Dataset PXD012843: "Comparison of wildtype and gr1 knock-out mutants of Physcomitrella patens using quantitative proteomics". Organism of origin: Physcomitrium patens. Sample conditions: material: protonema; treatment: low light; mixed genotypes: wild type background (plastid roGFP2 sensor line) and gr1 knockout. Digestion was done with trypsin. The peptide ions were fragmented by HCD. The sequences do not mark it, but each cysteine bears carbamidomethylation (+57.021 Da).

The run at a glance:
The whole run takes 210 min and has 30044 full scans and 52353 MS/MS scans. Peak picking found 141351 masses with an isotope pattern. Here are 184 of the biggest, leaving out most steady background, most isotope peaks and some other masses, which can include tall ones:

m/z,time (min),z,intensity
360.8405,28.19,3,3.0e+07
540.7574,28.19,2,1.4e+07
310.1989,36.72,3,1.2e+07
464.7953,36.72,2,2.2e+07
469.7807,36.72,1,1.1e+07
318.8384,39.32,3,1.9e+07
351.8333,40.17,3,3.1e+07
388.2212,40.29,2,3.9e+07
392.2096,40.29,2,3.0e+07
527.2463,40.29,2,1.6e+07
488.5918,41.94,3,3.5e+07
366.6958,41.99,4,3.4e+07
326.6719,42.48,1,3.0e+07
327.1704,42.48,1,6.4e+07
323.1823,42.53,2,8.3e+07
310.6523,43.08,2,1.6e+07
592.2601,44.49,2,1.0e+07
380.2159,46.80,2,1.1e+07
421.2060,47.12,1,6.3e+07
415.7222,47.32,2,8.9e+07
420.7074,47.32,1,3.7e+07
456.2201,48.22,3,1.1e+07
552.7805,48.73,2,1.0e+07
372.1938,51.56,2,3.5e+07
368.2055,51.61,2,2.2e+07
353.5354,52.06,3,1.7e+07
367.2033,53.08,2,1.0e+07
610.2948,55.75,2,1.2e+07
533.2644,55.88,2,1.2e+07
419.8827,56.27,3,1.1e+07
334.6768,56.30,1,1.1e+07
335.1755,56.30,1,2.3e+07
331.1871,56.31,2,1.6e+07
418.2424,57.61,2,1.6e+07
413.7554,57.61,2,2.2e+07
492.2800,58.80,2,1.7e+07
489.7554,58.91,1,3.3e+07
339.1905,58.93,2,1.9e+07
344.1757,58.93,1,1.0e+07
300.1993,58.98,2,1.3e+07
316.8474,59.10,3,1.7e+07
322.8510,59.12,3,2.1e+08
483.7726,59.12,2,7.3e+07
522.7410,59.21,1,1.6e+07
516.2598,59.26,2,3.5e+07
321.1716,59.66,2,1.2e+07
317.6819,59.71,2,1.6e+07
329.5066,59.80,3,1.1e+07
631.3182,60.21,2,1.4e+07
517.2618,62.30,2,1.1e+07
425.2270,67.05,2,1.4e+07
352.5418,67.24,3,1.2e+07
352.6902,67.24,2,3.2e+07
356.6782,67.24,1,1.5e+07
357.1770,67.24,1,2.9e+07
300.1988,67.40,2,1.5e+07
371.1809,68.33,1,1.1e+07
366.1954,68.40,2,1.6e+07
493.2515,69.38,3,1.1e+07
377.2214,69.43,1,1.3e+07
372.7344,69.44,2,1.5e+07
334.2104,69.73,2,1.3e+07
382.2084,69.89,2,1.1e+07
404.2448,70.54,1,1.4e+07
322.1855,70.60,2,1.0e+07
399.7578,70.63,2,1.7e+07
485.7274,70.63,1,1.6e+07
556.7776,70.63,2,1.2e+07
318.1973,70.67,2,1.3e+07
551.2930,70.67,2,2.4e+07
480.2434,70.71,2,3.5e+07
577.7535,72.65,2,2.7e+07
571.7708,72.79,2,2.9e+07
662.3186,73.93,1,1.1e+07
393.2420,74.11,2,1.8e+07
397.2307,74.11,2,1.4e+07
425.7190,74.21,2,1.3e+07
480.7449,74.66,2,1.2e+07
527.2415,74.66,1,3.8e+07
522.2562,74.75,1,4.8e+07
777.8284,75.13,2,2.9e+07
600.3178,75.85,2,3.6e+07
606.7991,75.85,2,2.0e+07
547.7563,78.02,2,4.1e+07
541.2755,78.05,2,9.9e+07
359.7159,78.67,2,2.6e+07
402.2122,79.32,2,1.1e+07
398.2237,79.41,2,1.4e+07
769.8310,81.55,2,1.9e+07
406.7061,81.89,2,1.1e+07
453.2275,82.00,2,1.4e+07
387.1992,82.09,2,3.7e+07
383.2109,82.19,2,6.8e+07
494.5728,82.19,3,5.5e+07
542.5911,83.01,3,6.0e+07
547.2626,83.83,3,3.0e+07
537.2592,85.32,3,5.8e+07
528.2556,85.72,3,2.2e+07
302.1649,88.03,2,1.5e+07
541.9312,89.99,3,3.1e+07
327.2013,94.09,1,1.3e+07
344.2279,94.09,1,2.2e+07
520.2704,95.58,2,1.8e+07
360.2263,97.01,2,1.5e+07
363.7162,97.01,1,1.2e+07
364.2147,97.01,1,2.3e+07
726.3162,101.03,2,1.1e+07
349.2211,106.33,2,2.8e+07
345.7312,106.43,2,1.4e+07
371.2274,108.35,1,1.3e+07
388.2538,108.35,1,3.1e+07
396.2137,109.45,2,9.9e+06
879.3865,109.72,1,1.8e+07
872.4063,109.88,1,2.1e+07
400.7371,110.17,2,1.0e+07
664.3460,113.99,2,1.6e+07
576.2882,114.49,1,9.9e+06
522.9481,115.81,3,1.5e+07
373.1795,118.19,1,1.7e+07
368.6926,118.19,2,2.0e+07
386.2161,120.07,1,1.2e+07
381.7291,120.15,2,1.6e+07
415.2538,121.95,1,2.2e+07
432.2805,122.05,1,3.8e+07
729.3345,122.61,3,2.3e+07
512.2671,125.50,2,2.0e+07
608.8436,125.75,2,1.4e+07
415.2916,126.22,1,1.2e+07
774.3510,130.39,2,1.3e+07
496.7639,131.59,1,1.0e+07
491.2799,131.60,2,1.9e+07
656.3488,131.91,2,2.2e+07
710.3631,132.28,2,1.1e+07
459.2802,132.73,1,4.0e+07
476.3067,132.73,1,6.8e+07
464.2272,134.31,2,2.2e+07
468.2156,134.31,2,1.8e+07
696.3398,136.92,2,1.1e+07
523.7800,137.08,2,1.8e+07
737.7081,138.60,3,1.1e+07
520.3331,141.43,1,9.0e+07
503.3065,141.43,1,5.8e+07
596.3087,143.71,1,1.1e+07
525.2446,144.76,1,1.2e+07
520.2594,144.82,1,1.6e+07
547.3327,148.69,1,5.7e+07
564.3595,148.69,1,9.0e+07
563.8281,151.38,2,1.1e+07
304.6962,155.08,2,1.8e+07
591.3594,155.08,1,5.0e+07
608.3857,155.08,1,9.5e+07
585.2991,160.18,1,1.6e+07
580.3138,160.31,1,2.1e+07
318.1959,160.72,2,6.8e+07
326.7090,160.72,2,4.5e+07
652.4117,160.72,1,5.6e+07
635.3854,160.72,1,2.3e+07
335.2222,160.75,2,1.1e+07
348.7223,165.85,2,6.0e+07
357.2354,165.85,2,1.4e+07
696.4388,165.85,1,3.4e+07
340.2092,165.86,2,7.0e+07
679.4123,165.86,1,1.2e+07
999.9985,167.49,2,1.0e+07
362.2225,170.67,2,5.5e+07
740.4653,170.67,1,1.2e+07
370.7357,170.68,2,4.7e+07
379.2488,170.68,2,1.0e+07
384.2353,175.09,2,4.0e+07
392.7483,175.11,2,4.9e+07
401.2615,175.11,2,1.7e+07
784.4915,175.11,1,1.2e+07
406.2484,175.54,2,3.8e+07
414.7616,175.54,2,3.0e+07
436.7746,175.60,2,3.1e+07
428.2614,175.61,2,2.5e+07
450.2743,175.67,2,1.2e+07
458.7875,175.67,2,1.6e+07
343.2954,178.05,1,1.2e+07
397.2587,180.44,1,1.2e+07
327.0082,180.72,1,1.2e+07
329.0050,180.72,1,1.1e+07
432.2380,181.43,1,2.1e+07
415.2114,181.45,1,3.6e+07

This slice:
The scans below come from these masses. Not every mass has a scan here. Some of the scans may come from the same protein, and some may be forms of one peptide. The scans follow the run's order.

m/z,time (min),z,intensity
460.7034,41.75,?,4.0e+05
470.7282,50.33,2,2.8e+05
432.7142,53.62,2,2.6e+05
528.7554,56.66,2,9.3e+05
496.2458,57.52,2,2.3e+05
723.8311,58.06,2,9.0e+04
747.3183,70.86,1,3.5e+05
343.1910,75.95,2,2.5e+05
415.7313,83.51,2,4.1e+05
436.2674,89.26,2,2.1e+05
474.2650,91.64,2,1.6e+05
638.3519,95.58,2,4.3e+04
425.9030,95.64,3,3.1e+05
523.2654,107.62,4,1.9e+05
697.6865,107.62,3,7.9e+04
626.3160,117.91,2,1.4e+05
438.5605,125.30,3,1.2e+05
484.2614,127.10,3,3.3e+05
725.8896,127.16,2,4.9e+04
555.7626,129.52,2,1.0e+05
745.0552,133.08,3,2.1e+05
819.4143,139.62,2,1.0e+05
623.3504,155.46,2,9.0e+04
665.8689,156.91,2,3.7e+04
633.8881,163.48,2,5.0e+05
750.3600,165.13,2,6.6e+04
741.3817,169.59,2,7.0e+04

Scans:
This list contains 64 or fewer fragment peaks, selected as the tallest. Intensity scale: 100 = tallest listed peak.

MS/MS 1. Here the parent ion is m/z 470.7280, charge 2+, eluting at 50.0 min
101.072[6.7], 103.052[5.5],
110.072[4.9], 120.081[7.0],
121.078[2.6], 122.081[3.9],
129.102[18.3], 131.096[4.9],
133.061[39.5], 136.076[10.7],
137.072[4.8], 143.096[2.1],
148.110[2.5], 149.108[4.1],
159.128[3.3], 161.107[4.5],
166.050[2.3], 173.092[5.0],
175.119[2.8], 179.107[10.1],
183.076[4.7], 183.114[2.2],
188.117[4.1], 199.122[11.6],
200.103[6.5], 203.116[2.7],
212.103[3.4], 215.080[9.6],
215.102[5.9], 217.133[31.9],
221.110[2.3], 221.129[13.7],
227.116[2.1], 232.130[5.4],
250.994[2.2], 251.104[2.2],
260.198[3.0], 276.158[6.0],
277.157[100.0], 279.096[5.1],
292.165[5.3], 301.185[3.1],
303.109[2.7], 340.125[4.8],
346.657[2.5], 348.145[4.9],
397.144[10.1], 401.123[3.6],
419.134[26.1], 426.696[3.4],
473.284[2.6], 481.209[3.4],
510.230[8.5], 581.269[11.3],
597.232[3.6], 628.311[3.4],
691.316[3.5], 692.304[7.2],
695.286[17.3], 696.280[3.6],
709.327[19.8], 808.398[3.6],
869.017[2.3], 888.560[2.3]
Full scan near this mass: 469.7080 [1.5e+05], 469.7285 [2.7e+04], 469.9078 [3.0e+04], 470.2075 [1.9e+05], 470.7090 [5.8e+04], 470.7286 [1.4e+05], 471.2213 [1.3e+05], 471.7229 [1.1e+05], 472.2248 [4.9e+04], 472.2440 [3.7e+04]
Hits:
  DSHGIAQVN (0.99)
Protein: Small ribosomal subunit protein uS15 N-terminal domain-containing protein (LOC112284262, A9RKW1)
What each peak is: 101.072 Q immonium, 110.072 H immonium, 133.061 y1, 215.102 y2-NH3, 232.130 y2, 340.125 b3, 346.657 b7-NH3(2+), 397.144 b4, 510.230 b5, 581.269 b6, 691.316 b7-H2O, 692.304 b7-NH3, 709.327 b7, 808.398 b8

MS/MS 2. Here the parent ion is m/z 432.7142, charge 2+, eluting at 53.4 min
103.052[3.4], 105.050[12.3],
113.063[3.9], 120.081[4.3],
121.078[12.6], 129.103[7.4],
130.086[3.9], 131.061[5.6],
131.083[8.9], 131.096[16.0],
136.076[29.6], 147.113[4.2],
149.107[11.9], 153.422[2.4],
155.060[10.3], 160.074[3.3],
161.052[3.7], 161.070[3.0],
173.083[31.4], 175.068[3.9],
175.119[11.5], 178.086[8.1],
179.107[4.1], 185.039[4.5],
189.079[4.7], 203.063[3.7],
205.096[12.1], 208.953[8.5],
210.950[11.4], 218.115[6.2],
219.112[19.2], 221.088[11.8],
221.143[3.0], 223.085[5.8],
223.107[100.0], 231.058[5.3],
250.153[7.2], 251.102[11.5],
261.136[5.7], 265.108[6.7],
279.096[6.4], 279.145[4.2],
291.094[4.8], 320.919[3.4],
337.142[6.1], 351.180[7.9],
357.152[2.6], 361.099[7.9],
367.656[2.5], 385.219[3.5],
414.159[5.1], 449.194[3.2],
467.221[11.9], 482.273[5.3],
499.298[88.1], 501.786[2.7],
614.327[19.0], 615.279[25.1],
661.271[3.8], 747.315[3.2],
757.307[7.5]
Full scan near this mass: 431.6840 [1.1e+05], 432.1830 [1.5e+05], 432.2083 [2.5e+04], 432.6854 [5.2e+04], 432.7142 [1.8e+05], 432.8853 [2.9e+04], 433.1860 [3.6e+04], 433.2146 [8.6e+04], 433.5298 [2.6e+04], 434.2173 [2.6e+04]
Hits:
  YSDLNPR (0.25)
Protein: AP2/ERF domain-containing protein (LOC112282694, A0A2K1KIZ5), if the peptide is right
What each peak is: 136.076 Y immonium, 175.119 y1, 223.107 a2, 250.153 y4(2+), 251.102 b2, 351.180 y6(2+), 482.273 y4-NH3, 499.298 y4, 614.327 y5

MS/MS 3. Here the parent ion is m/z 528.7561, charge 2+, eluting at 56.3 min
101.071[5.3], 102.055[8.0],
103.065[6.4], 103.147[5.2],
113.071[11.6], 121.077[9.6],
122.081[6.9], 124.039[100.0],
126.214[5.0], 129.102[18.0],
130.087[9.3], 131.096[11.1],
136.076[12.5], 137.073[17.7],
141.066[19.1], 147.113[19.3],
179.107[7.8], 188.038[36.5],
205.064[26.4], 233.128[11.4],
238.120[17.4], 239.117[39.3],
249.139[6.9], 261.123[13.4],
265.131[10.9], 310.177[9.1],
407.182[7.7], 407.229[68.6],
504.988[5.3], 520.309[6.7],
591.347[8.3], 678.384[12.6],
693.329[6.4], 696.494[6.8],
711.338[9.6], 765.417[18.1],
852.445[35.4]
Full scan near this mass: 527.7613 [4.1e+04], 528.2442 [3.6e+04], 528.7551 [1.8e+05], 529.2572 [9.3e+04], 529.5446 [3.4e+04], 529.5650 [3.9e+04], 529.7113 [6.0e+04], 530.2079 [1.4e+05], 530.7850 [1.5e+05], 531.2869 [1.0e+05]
Hits:
  GM(+15.99)SSSALPYK (0.99)
Protein: Small ribosomal subunit protein uS15 N-terminal domain-containing protein (LOC112284262, A9RKW1)
What each peak is: 129.102 y1-H2O, 130.087 y1-NH3, 136.076 Y immonium, 141.066 b2-CH4SO, 147.113 y1, 205.064 b2, 310.177 y2, 407.229 y3, 520.309 y4, 591.347 y5, 678.384 y6, 765.417 y7, 852.445 y8

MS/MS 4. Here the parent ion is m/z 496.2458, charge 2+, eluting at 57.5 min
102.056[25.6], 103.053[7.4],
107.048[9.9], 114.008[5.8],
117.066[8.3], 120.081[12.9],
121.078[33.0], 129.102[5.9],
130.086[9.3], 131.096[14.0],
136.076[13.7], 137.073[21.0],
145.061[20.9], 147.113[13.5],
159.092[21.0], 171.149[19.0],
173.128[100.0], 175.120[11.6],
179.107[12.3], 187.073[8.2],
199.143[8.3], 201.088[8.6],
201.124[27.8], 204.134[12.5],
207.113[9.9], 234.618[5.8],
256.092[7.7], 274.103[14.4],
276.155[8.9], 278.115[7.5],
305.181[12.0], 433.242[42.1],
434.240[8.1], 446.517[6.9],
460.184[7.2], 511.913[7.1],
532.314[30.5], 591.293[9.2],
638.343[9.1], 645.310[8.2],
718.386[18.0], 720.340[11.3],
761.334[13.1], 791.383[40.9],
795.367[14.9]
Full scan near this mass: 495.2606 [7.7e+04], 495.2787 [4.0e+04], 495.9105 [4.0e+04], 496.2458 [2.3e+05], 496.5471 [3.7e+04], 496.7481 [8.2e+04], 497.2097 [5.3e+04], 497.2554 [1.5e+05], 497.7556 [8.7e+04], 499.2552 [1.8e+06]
Hits:
  SGEWVGATGK (0.99)
Protein: Glucose-6-phosphate isomerase (LOC112293715, A0A7I4B9Z0)
What each peak is: 102.056 E immonium, 117.066 a2, 129.102 y1-H2O, 130.086 y1-NH3, 145.061 b2, 147.113 y1, 159.092 W immonium, 204.134 y2, 256.092 b3-H2O, 274.103 b3, 305.181 y3, 433.242 y5, 460.184 b4, 532.314 y6, 718.386 y7

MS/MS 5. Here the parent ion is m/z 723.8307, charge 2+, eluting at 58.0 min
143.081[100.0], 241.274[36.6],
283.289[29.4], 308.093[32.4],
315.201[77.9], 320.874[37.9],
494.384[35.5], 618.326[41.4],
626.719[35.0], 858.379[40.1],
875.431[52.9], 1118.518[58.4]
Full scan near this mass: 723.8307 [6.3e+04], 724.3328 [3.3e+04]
Hits:
  AAADGGEGAEMATPAK (0.90)
Protein: Uncharacterized protein (LOC112275035, A0A2K1ILQ1)
What each peak is: 143.081 b2, 315.201 y3, 618.326 y6, 875.431 y9, 1118.518 y12

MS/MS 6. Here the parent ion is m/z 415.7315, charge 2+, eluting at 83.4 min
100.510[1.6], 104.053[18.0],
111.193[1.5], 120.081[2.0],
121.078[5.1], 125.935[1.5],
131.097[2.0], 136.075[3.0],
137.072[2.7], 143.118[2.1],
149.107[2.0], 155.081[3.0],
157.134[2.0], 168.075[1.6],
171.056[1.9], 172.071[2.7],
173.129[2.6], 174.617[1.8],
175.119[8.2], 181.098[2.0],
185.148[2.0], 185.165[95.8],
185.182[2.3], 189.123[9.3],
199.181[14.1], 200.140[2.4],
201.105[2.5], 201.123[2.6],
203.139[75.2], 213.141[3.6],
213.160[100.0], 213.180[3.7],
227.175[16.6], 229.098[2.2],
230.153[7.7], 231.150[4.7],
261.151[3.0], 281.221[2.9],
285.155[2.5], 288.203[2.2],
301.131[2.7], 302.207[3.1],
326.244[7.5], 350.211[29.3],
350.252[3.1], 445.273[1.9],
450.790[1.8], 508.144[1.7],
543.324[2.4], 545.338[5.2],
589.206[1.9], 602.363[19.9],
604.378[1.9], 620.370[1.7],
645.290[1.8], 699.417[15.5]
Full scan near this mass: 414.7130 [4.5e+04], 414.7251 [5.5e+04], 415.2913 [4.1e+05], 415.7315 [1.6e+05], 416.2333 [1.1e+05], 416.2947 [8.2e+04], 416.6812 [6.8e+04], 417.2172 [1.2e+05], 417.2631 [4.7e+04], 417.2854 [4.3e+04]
Hits:
  MPGGSILR (0.75)
Protein: Ferredoxin--nitrite reductase, chloroplastic (Nii1;2, Q4LEX0), if the peptide is right
What each peak is: 104.053 M immonium, 175.119 y1, 201.105 a2, 229.098 b2, 288.203 y2, 350.211 y7(2+), 545.338 y5, 602.363 y6, 699.417 y7

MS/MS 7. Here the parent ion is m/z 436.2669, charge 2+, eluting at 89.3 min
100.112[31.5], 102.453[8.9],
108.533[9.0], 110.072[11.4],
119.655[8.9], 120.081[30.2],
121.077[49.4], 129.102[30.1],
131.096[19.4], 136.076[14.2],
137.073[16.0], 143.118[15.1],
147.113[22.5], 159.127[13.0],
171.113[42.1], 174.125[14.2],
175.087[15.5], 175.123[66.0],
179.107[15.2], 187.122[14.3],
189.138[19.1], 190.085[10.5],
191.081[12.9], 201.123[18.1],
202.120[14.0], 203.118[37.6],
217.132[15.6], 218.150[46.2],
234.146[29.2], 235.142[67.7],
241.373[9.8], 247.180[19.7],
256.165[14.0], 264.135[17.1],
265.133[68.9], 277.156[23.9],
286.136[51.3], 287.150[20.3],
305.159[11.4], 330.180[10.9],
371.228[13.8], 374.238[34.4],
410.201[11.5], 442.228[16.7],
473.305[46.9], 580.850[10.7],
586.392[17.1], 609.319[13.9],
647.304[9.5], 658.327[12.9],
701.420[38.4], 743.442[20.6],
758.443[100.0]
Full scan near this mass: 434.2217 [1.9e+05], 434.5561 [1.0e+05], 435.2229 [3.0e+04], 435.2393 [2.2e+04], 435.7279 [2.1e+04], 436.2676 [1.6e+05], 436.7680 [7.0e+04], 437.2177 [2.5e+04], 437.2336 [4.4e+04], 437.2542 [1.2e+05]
Hits:
  LGDIVGVAK (0.99)
Protein: Adenylosuccinate synthetase 1, chloroplastic (PURA1, A9SCV9) (or a close relative)
What each peak is: 129.102 y1-H2O, 143.118 a2, 147.113 y1, 171.113 b2, 179.107 y4-NH3(2+), 201.123 y2-NH3, 218.150 y2, 256.165 internal VGV, 286.136 b3, 374.238 y4, 473.305 y5, 586.392 y6, 701.420 y7, 758.443 y8

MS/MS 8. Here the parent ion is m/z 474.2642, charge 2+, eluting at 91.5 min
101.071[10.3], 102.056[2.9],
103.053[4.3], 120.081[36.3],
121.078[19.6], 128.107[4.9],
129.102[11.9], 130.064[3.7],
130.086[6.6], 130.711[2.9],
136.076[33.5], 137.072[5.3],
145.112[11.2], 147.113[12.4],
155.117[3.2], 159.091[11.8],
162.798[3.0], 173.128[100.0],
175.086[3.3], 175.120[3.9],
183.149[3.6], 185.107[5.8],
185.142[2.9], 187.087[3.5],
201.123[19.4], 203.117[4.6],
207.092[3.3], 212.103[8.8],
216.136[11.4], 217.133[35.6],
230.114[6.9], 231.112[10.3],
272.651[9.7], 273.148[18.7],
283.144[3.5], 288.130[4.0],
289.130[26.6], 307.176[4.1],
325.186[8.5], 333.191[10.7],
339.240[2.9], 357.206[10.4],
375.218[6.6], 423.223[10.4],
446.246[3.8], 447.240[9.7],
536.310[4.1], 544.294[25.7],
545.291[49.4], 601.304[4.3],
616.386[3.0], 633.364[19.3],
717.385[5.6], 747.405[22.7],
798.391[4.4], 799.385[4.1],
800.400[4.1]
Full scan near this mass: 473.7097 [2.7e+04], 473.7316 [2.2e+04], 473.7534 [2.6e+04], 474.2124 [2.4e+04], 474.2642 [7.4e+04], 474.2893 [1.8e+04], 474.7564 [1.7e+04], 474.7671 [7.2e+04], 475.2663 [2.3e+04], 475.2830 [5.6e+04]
Hits:
  TVNPLFEK (0.98)
Protein: 60S ribosomal protein L7a (LOC112290213, A9RZI8)
What each peak is: 102.056 E immonium, 120.081 F immonium, 129.102 y1-H2O, 130.086 y1-NH3, 147.113 y1, 173.128 a2, 201.123 b2, 325.186 internal NPL, 423.223 y3, 536.310 y4, 633.364 y5, 747.405 y6

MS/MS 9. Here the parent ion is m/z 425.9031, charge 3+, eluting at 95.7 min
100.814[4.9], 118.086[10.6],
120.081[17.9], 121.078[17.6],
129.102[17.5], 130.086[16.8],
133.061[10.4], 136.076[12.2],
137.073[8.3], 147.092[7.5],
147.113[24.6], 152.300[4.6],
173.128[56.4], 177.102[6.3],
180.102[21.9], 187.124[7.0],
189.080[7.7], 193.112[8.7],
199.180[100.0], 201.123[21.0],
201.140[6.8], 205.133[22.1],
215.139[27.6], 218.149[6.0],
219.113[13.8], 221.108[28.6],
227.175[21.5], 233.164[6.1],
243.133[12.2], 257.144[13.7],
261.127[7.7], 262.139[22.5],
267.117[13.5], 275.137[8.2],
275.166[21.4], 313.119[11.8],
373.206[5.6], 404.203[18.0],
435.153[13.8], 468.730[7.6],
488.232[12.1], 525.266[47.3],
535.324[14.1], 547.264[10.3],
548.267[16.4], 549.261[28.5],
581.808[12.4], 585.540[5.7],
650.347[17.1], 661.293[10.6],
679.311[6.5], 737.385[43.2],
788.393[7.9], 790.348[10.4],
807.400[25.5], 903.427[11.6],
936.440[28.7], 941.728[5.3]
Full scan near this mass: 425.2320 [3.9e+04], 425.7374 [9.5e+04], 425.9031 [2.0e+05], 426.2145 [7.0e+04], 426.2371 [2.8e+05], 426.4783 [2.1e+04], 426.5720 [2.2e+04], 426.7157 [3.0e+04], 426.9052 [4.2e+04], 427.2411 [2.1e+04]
Hits:
  LLLEYRPEDK (0.99)
Protein: 60S ribosomal protein L7a (LOC112290213, A9RZI8)
What each peak is: 129.102 y1-H2O, 130.086 y1-NH3, 136.076 Y immonium, 147.113 y1, 199.180 a2, 227.175 b2, 262.139 y2, 404.203 y6(2+), 488.232 y4, 525.266 y8(2+), 581.808 y9(2+), 807.400 y6, 936.440 y7

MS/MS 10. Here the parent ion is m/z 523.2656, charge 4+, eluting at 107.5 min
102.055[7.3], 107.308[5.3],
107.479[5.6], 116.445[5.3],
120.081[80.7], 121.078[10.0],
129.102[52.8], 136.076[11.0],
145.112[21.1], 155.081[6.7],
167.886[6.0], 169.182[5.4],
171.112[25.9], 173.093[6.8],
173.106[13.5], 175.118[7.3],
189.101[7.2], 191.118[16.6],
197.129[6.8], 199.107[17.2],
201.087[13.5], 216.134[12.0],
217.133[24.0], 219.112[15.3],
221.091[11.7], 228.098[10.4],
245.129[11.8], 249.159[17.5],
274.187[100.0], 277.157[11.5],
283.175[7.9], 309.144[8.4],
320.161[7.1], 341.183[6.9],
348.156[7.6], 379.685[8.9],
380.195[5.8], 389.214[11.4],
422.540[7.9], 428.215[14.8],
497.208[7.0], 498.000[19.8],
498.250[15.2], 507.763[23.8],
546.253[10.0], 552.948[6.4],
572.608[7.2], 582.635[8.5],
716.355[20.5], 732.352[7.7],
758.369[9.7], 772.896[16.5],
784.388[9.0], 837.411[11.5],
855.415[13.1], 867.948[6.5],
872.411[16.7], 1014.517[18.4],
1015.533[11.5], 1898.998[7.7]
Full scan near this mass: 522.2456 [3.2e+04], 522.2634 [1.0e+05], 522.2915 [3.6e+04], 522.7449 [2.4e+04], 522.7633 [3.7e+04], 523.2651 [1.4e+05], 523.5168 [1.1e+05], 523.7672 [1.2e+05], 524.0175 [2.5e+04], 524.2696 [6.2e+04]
Hits:
  TPFAELDSSKPGKDDIDVR (0.99)
Protein: a variant or close relative of Ferredoxin--nitrite reductase, chloroplastic (Nii1;2, Q4LEX0)
What each peak is: 102.055 E immonium, 120.081 F immonium, 171.112 a2, 175.118 y1, 199.107 b2, 274.187 y2, 283.175 internal KPG, 348.156 internal FAE, 389.214 y3, 498.000 y18(4+), 498.250 y18(4+) 13C, 507.763 y9(2+), 546.253 b5, 716.355 y13(2+), 732.352 y6, 772.896 y14(2+), 837.411 y15(2+), 1014.517 y9

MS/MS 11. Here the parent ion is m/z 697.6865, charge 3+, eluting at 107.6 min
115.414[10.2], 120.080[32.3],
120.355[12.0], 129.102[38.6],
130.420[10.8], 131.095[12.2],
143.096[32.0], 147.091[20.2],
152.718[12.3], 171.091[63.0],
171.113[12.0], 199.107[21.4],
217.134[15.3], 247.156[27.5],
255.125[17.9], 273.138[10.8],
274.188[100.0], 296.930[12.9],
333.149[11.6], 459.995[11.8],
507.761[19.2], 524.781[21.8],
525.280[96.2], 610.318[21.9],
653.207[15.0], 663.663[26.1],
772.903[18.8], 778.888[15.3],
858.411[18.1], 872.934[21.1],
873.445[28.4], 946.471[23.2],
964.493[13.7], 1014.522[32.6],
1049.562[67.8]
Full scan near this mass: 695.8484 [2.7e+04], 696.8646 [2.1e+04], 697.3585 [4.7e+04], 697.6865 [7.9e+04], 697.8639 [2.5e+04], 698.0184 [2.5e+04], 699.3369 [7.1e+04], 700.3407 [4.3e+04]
Hits:
  TPFAELDSSKPGKDDIDVR at M+1 (0.90)
Protein: a variant or close relative of Ferredoxin--nitrite reductase, chloroplastic (Nii1;2, Q4LEX0)
What each peak is: 120.080 F immonium, 171.113 a2, 199.107 b2, 274.188 y2, 507.761 y9(2+), 663.663 y18(3+), 772.903 y14(2+), 872.934 y16(2+), 946.471 y17(2+), 1014.522 y9

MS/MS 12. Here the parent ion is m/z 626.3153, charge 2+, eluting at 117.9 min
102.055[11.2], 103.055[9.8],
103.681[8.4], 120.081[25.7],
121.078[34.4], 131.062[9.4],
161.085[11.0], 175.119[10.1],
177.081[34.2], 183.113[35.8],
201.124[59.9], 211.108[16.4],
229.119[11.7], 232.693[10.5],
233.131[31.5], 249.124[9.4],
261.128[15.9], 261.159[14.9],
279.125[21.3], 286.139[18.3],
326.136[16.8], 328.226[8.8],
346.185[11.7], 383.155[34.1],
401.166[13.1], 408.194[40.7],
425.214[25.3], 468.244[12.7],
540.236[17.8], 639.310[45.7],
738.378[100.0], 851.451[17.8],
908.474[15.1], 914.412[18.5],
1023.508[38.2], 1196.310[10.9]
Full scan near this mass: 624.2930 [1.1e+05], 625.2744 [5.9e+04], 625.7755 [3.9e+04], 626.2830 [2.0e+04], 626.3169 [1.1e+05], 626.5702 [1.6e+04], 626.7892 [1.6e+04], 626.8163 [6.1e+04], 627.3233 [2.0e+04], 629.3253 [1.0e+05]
Hits:
  EVDGIVVDYSR (0.99)
Protein: Glucose-6-phosphate isomerase (LOC112293715, A0A7I4B9Z0)
What each peak is: 102.055 a1, 175.119 y1, 201.124 a2, 211.108 b2-H2O, 229.119 b2, 286.139 internal DGI, 326.136 b3-H2O, 383.155 b4-H2O, 401.166 b4, 425.214 y3, 540.236 y4, 639.310 y5, 738.378 y6, 851.451 y7, 908.474 y8, 1023.508 y9

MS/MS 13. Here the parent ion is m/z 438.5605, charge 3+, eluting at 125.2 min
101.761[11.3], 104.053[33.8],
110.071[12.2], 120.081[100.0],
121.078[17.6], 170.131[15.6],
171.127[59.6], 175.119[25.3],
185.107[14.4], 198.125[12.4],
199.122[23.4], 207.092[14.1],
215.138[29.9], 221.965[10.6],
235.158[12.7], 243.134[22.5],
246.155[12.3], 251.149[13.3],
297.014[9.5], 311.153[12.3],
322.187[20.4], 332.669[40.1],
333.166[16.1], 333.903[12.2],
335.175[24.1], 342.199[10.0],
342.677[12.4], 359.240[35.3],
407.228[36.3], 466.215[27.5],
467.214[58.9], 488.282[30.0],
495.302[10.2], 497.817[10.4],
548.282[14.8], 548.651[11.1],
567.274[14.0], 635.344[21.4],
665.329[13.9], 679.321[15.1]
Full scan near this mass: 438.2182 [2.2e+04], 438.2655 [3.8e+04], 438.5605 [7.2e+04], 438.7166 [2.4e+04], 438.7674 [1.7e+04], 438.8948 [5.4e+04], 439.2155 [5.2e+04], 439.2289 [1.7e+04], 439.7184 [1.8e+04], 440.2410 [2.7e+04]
Hits:
  LHAPEMFELAR (0.99)
Protein: Ferredoxin--nitrite reductase, chloroplastic (Nii1;2, Q4LEX0)
What each peak is: 104.053 M immonium, 110.071 H immonium, 120.081 F immonium, 175.119 y1, 246.155 y2, 251.149 b2, 322.187 b3, 359.240 y3, 488.282 y4, 548.282 b5, 635.344 y5, 679.321 b6

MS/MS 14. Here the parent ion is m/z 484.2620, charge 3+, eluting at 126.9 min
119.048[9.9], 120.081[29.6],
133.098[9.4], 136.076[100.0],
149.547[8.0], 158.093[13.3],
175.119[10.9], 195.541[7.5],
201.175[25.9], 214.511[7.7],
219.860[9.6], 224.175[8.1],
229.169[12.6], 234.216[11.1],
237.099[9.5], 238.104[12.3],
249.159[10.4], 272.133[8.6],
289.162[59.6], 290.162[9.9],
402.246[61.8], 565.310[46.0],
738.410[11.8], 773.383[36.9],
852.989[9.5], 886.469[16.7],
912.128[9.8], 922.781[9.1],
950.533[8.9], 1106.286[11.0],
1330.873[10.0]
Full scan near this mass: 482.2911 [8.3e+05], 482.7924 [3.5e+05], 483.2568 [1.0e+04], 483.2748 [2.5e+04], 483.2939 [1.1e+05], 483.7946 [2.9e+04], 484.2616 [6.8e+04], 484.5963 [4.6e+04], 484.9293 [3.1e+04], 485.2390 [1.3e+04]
Hits:
  KPVEGFDIYLGGR (0.90)
Protein: Ferredoxin--nitrite reductase, chloroplastic (Nii1;2, Q4LEX0)
What each peak is: 120.081 F immonium, 136.076 Y immonium, 158.093 y1-NH3, 175.119 y1, 272.133 y3-NH3, 289.162 y3, 402.246 y4, 565.310 y5, 773.383 b7, 886.469 b8

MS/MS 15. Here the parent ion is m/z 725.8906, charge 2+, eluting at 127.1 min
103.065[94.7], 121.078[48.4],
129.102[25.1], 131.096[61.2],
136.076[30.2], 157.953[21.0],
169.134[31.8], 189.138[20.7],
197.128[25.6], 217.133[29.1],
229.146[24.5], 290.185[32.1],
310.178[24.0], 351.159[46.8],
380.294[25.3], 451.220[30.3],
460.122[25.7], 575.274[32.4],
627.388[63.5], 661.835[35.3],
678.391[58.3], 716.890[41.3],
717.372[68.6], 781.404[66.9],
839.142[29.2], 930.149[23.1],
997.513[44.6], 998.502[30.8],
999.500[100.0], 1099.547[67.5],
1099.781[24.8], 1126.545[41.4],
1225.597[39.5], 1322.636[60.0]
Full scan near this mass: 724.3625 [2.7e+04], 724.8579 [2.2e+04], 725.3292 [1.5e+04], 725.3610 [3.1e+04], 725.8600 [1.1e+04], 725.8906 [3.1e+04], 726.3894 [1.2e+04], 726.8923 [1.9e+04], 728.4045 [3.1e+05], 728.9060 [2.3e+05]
Hits:
  KPVEGFDIYLGGR (0.90)
Protein: Ferredoxin--nitrite reductase, chloroplastic (Nii1;2, Q4LEX0)
What each peak is: 136.076 Y immonium, 661.835 y12(2+), 678.391 y6, 716.890 parent-H2O(2+), 717.372 parent-NH3(2+), 997.513 y9, 1126.545 y10, 1225.597 y11

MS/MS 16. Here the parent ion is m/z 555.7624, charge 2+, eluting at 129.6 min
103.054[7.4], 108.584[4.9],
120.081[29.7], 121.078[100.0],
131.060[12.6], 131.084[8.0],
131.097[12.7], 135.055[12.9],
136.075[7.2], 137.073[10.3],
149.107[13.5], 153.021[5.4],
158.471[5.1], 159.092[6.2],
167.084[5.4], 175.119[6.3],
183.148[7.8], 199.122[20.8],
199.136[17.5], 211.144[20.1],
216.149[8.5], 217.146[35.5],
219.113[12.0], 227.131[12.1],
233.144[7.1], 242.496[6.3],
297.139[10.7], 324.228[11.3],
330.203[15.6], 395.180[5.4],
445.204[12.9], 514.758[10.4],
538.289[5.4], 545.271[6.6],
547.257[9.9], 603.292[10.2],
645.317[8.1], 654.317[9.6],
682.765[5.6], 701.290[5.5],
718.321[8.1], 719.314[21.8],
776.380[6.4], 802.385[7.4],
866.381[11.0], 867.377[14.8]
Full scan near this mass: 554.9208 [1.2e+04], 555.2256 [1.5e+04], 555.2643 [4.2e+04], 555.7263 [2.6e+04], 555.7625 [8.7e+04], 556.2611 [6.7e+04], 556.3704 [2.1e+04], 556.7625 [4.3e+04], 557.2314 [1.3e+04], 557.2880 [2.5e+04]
Hits: no confident match

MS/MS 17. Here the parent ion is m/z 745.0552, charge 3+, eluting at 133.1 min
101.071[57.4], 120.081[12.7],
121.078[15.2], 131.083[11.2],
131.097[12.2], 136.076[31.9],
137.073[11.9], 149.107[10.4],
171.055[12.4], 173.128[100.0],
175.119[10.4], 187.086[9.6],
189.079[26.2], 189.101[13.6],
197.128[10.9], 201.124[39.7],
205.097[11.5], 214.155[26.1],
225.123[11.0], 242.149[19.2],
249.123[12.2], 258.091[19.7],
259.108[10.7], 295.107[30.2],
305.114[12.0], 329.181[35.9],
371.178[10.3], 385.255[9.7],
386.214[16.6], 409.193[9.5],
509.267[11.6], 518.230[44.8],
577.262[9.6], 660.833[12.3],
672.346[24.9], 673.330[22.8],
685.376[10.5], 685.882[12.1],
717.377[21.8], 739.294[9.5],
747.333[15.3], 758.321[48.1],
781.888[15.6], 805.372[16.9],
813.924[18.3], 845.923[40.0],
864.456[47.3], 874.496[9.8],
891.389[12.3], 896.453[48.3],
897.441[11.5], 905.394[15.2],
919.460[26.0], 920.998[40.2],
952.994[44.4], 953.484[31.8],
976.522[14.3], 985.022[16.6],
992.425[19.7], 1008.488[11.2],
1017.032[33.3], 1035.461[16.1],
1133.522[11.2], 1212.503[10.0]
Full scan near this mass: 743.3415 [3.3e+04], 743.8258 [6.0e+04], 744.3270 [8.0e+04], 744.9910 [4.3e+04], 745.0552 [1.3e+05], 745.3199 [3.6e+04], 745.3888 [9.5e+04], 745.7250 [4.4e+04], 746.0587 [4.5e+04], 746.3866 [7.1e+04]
Hits:
  SLQLTQELEATM(+15.99)ETTRPIR (0.99)
Protein: Ferredoxin--nitrite reductase, chloroplastic (Nii1;2, Q4LEX0)
What each peak is: 101.071 Q immonium, 173.128 a2, 175.119 y1, 201.124 b2, 329.181 b3, 385.255 y3, 660.833 y11(2+), 685.376 y12-CH4SO(2+), 685.882 y12-CH4SO(2+) 13C, 717.377 y12(2+), 781.888 y13(2+), 813.924 y14-CH4SO(2+), 845.923 y14(2+), 864.456 y15-CH4SO(2+), 896.453 y15(2+), 920.998 y16-CH4SO(2+), 952.994 y16(2+), 985.022 y17-CH4SO(2+), 1017.032 y17(2+)

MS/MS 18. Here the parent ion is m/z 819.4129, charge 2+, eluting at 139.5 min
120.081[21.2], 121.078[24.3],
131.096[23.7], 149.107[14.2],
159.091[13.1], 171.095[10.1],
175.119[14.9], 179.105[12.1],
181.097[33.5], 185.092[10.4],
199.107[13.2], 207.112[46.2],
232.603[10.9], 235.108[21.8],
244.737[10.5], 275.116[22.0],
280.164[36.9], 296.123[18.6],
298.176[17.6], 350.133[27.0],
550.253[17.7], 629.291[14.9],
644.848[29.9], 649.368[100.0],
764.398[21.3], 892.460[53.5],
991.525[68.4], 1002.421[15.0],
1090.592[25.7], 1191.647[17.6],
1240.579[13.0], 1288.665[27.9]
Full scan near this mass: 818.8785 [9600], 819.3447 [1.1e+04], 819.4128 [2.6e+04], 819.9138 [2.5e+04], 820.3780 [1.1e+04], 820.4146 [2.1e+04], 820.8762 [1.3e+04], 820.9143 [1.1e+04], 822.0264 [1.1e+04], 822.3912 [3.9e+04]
Hits:
  SFDPTVVQDPTIYR (0.99)
Protein: Cyanate hydratase (CYN, A9TND9)
What each peak is: 120.081 F immonium, 175.119 y1, 181.097 internal PT-H2O, 199.107 internal PT, 207.112 a2, 235.108 b2, 280.164 internal PTV-H2O, 298.176 internal PTV, 350.133 b3, 629.291 b6-H2O, 644.848 y11(2+), 649.368 y5, 764.398 y6, 892.460 y7, 991.525 y8, 1090.592 y9, 1191.647 y10

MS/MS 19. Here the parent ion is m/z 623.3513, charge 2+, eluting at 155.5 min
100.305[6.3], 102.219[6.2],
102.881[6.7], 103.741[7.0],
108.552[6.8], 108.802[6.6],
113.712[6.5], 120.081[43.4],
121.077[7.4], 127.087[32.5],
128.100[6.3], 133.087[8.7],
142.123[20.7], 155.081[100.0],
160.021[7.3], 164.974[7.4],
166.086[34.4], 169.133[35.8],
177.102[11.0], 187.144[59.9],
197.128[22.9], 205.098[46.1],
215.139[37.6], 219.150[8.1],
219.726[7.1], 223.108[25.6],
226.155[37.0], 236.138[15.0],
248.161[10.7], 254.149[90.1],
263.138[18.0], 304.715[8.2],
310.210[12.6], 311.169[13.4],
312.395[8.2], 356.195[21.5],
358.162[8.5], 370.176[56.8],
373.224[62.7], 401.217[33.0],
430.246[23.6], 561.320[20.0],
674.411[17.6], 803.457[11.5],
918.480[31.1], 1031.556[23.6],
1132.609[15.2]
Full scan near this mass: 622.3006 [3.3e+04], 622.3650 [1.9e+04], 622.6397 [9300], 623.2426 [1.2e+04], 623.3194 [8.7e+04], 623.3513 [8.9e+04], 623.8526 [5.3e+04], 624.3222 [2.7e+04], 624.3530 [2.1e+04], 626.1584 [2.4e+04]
Hits:
  ITIDEIAELTK (0.99)
Protein: Ferredoxin-thioredoxin reductase catalytic chain, chloroplastic (LOC112280455, A0A2K1KWD8)
What each peak is: 187.144 a2, 197.128 b2-H2O, 215.139 b2, 248.161 y2, 310.210 b3-H2O, 358.162 internal IDE, 561.320 y5, 674.411 y6, 803.457 y7, 918.480 y8, 1031.556 y9, 1132.609 y10

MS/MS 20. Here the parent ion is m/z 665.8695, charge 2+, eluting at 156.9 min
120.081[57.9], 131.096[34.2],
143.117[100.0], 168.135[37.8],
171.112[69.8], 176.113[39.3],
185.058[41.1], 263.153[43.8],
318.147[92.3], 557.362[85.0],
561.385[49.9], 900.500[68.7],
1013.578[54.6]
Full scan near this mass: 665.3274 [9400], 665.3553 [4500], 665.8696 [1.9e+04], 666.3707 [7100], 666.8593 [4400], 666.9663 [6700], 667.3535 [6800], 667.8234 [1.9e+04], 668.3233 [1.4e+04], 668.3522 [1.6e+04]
Hits:
  GIM(+15.99)LEDVPSLLK (0.90)
Protein: a variant or close relative of Ferredoxin--nitrite reductase, chloroplastic (Nii1;2, Q4LEX0)
What each peak is: 143.117 a2, 171.112 b2, 318.147 b3, 557.362 y5, 900.500 y8, 1013.578 y9

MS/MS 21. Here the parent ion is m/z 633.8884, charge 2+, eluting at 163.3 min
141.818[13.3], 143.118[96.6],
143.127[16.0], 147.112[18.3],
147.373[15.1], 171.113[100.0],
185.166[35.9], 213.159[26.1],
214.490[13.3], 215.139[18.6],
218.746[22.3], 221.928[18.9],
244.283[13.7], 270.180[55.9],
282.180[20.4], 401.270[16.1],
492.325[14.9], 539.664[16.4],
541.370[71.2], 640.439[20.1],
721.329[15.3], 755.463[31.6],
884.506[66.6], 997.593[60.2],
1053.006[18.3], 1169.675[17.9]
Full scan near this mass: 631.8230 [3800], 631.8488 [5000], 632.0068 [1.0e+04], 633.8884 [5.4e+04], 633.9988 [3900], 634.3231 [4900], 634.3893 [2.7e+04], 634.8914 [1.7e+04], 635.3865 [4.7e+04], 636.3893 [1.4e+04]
Hits:
  GIVLEDVPALLK (0.99)
Protein: Ferredoxin--nitrite reductase, chloroplastic (Nii1;2, Q4LEX0)
What each peak is: 143.118 a2, 147.112 y1, 171.113 b2, 185.166 internal IV-CO, 213.159 internal IV, 270.180 b3, 282.180 internal PAL, 541.370 y5, 640.439 y6, 755.463 y7, 884.506 y8, 997.593 y9

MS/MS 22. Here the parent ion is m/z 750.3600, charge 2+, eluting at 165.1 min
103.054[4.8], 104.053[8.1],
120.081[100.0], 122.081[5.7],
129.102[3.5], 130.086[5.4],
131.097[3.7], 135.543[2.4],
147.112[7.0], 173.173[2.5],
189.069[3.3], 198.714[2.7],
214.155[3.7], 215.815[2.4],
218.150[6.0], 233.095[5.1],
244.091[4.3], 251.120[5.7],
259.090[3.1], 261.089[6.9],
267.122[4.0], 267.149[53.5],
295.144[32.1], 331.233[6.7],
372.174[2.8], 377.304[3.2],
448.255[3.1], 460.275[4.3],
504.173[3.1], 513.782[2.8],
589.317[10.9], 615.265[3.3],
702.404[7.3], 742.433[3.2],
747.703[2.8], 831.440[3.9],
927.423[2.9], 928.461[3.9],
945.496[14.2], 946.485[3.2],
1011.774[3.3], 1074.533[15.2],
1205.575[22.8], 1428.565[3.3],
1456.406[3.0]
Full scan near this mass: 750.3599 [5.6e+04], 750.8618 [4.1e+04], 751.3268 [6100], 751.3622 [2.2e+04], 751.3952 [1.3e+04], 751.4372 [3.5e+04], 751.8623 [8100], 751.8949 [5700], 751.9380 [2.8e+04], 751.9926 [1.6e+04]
Hits:
  FFMENEIEELAK (0.99)
Protein: Ferredoxin--nitrite reductase, chloroplastic (Nii1;2, Q4LEX0)
What each peak is: 104.053 M immonium, 120.081 F immonium, 129.102 y1-H2O, 130.086 y1-NH3, 147.112 y1, 218.150 y2, 233.095 internal ME-CO, 244.091 internal EN, 259.090 internal EE, 261.089 internal ME, 267.149 a2, 295.144 b2, 331.233 y3, 372.174 internal EIE, 460.275 y4, 504.173 internal MENE, 589.317 y5, 702.404 y6, 831.440 y7, 928.461 y8-NH3, 945.496 y8, 1074.533 y9, 1205.575 y10

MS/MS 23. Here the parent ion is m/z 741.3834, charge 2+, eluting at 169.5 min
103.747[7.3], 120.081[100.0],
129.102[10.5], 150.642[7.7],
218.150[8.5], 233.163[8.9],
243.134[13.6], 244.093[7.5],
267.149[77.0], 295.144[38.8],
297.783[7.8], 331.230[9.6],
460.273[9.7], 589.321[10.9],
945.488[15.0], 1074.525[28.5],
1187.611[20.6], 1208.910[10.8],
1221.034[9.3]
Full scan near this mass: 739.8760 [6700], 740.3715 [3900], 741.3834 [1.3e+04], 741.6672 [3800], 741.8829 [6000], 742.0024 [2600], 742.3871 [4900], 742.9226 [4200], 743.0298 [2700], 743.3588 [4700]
Hits:
  FFIENEIEELAK (0.99)
Protein: a variant or close relative of Ferredoxin--nitrite reductase, chloroplastic (Nii1;2, Q4LEX0)
What each peak is: 120.081 F immonium, 129.102 y1-H2O, 218.150 y2, 243.134 internal IE, 244.093 internal EN, 267.149 a2, 295.144 b2, 331.230 y3, 460.273 y4, 589.321 y5, 945.488 y8, 1074.525 y9, 1187.611 y10

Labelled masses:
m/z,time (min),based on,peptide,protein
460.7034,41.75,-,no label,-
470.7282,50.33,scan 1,DSHGIAQVN,Small ribosomal subunit protein uS15 N-terminal domain-containing protein (A9RKW1)
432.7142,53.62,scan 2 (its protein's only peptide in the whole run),YSDLNPR (only a guess),"AP2/ERF domain-containing protein (A0A2K1KIZ5), if the peptide is right (rests on one peptide)"
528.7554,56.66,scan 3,GM(+15.99)SSSALPYK,Small ribosomal subunit protein uS15 N-terminal domain-containing protein (A9RKW1)
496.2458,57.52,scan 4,SGEWVGATGK,Glucose-6-phosphate isomerase (A0A7I4B9Z0)
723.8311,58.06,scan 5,AAADGGEGAEMATPAK,Uncharacterized protein (A0A2K1ILQ1)
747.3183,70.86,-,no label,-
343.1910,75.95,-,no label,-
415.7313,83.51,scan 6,MPGGSILR (uncertain),"Nii1;2, if the peptide is right"
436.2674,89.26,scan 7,LGDIVGVAK,PURA1 (or a close relative)
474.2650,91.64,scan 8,TVNPLFEK,60S ribosomal protein L7a (A9RZI8)
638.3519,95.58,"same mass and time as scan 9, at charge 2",LLLEYRPEDK,60S ribosomal protein L7a (A9RZI8)
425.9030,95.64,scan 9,LLLEYRPEDK,60S ribosomal protein L7a (A9RZI8)
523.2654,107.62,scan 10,TPFAELDSSKPGKDDIDVR,a variant or close relative of Nii1;2
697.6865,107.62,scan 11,TPFAELDSSKPGKDDIDVR at M+1,a variant or close relative of Nii1;2
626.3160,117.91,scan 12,EVDGIVVDYSR,Glucose-6-phosphate isomerase (A0A7I4B9Z0)
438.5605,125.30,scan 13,LHAPEMFELAR,Nii1;2
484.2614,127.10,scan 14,KPVEGFDIYLGGR,Nii1;2
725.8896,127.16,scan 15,KPVEGFDIYLGGR,Nii1;2
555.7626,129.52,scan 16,no label,-
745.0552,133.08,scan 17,SLQLTQELEATM(+15.99)ETTRPIR,Nii1;2
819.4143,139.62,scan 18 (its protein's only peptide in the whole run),SFDPTVVQDPTIYR,CYN (rests on one peptide)
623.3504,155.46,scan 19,ITIDEIAELTK,"Ferredoxin-thioredoxin reductase catalytic chain, chloroplastic (A0A2K1KWD8)"
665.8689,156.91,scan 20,GIM(+15.99)LEDVPSLLK,a variant or close relative of Nii1;2
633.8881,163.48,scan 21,GIVLEDVPALLK,Nii1;2
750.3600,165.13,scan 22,FFMENEIEELAK,Nii1;2
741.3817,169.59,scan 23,FFIENEIEELAK,a variant or close relative of Nii1;2

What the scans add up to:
- Scans 1 and 3: 2 peptides of Small ribosomal subunit protein uS15 N-terminal domain-containing protein (LOC112284262, A9RKW1). These scans cover residues 10-19 and 56-64 of its 151 residues.
- Scans 4 and 12: 2 peptides of Glucose-6-phosphate isomerase (LOC112293715, A0A7I4B9Z0). These scans cover residues 139-149 and 230-239 of its 654 residues.
- Scans 8 and 9: 2 peptides of 60S ribosomal protein L7a (LOC112290213, A9RZI8). These scans cover residues 25-32 and 96-105 of its 263 residues.
- Scans 10, 11, 13, 14, 15, 17, 20, 21, 22 and 23: 8 peptides of Ferredoxin--nitrite reductase, chloroplastic (Nii1;2, Q4LEX0) or of its close relatives. Scan 6 may belong here too.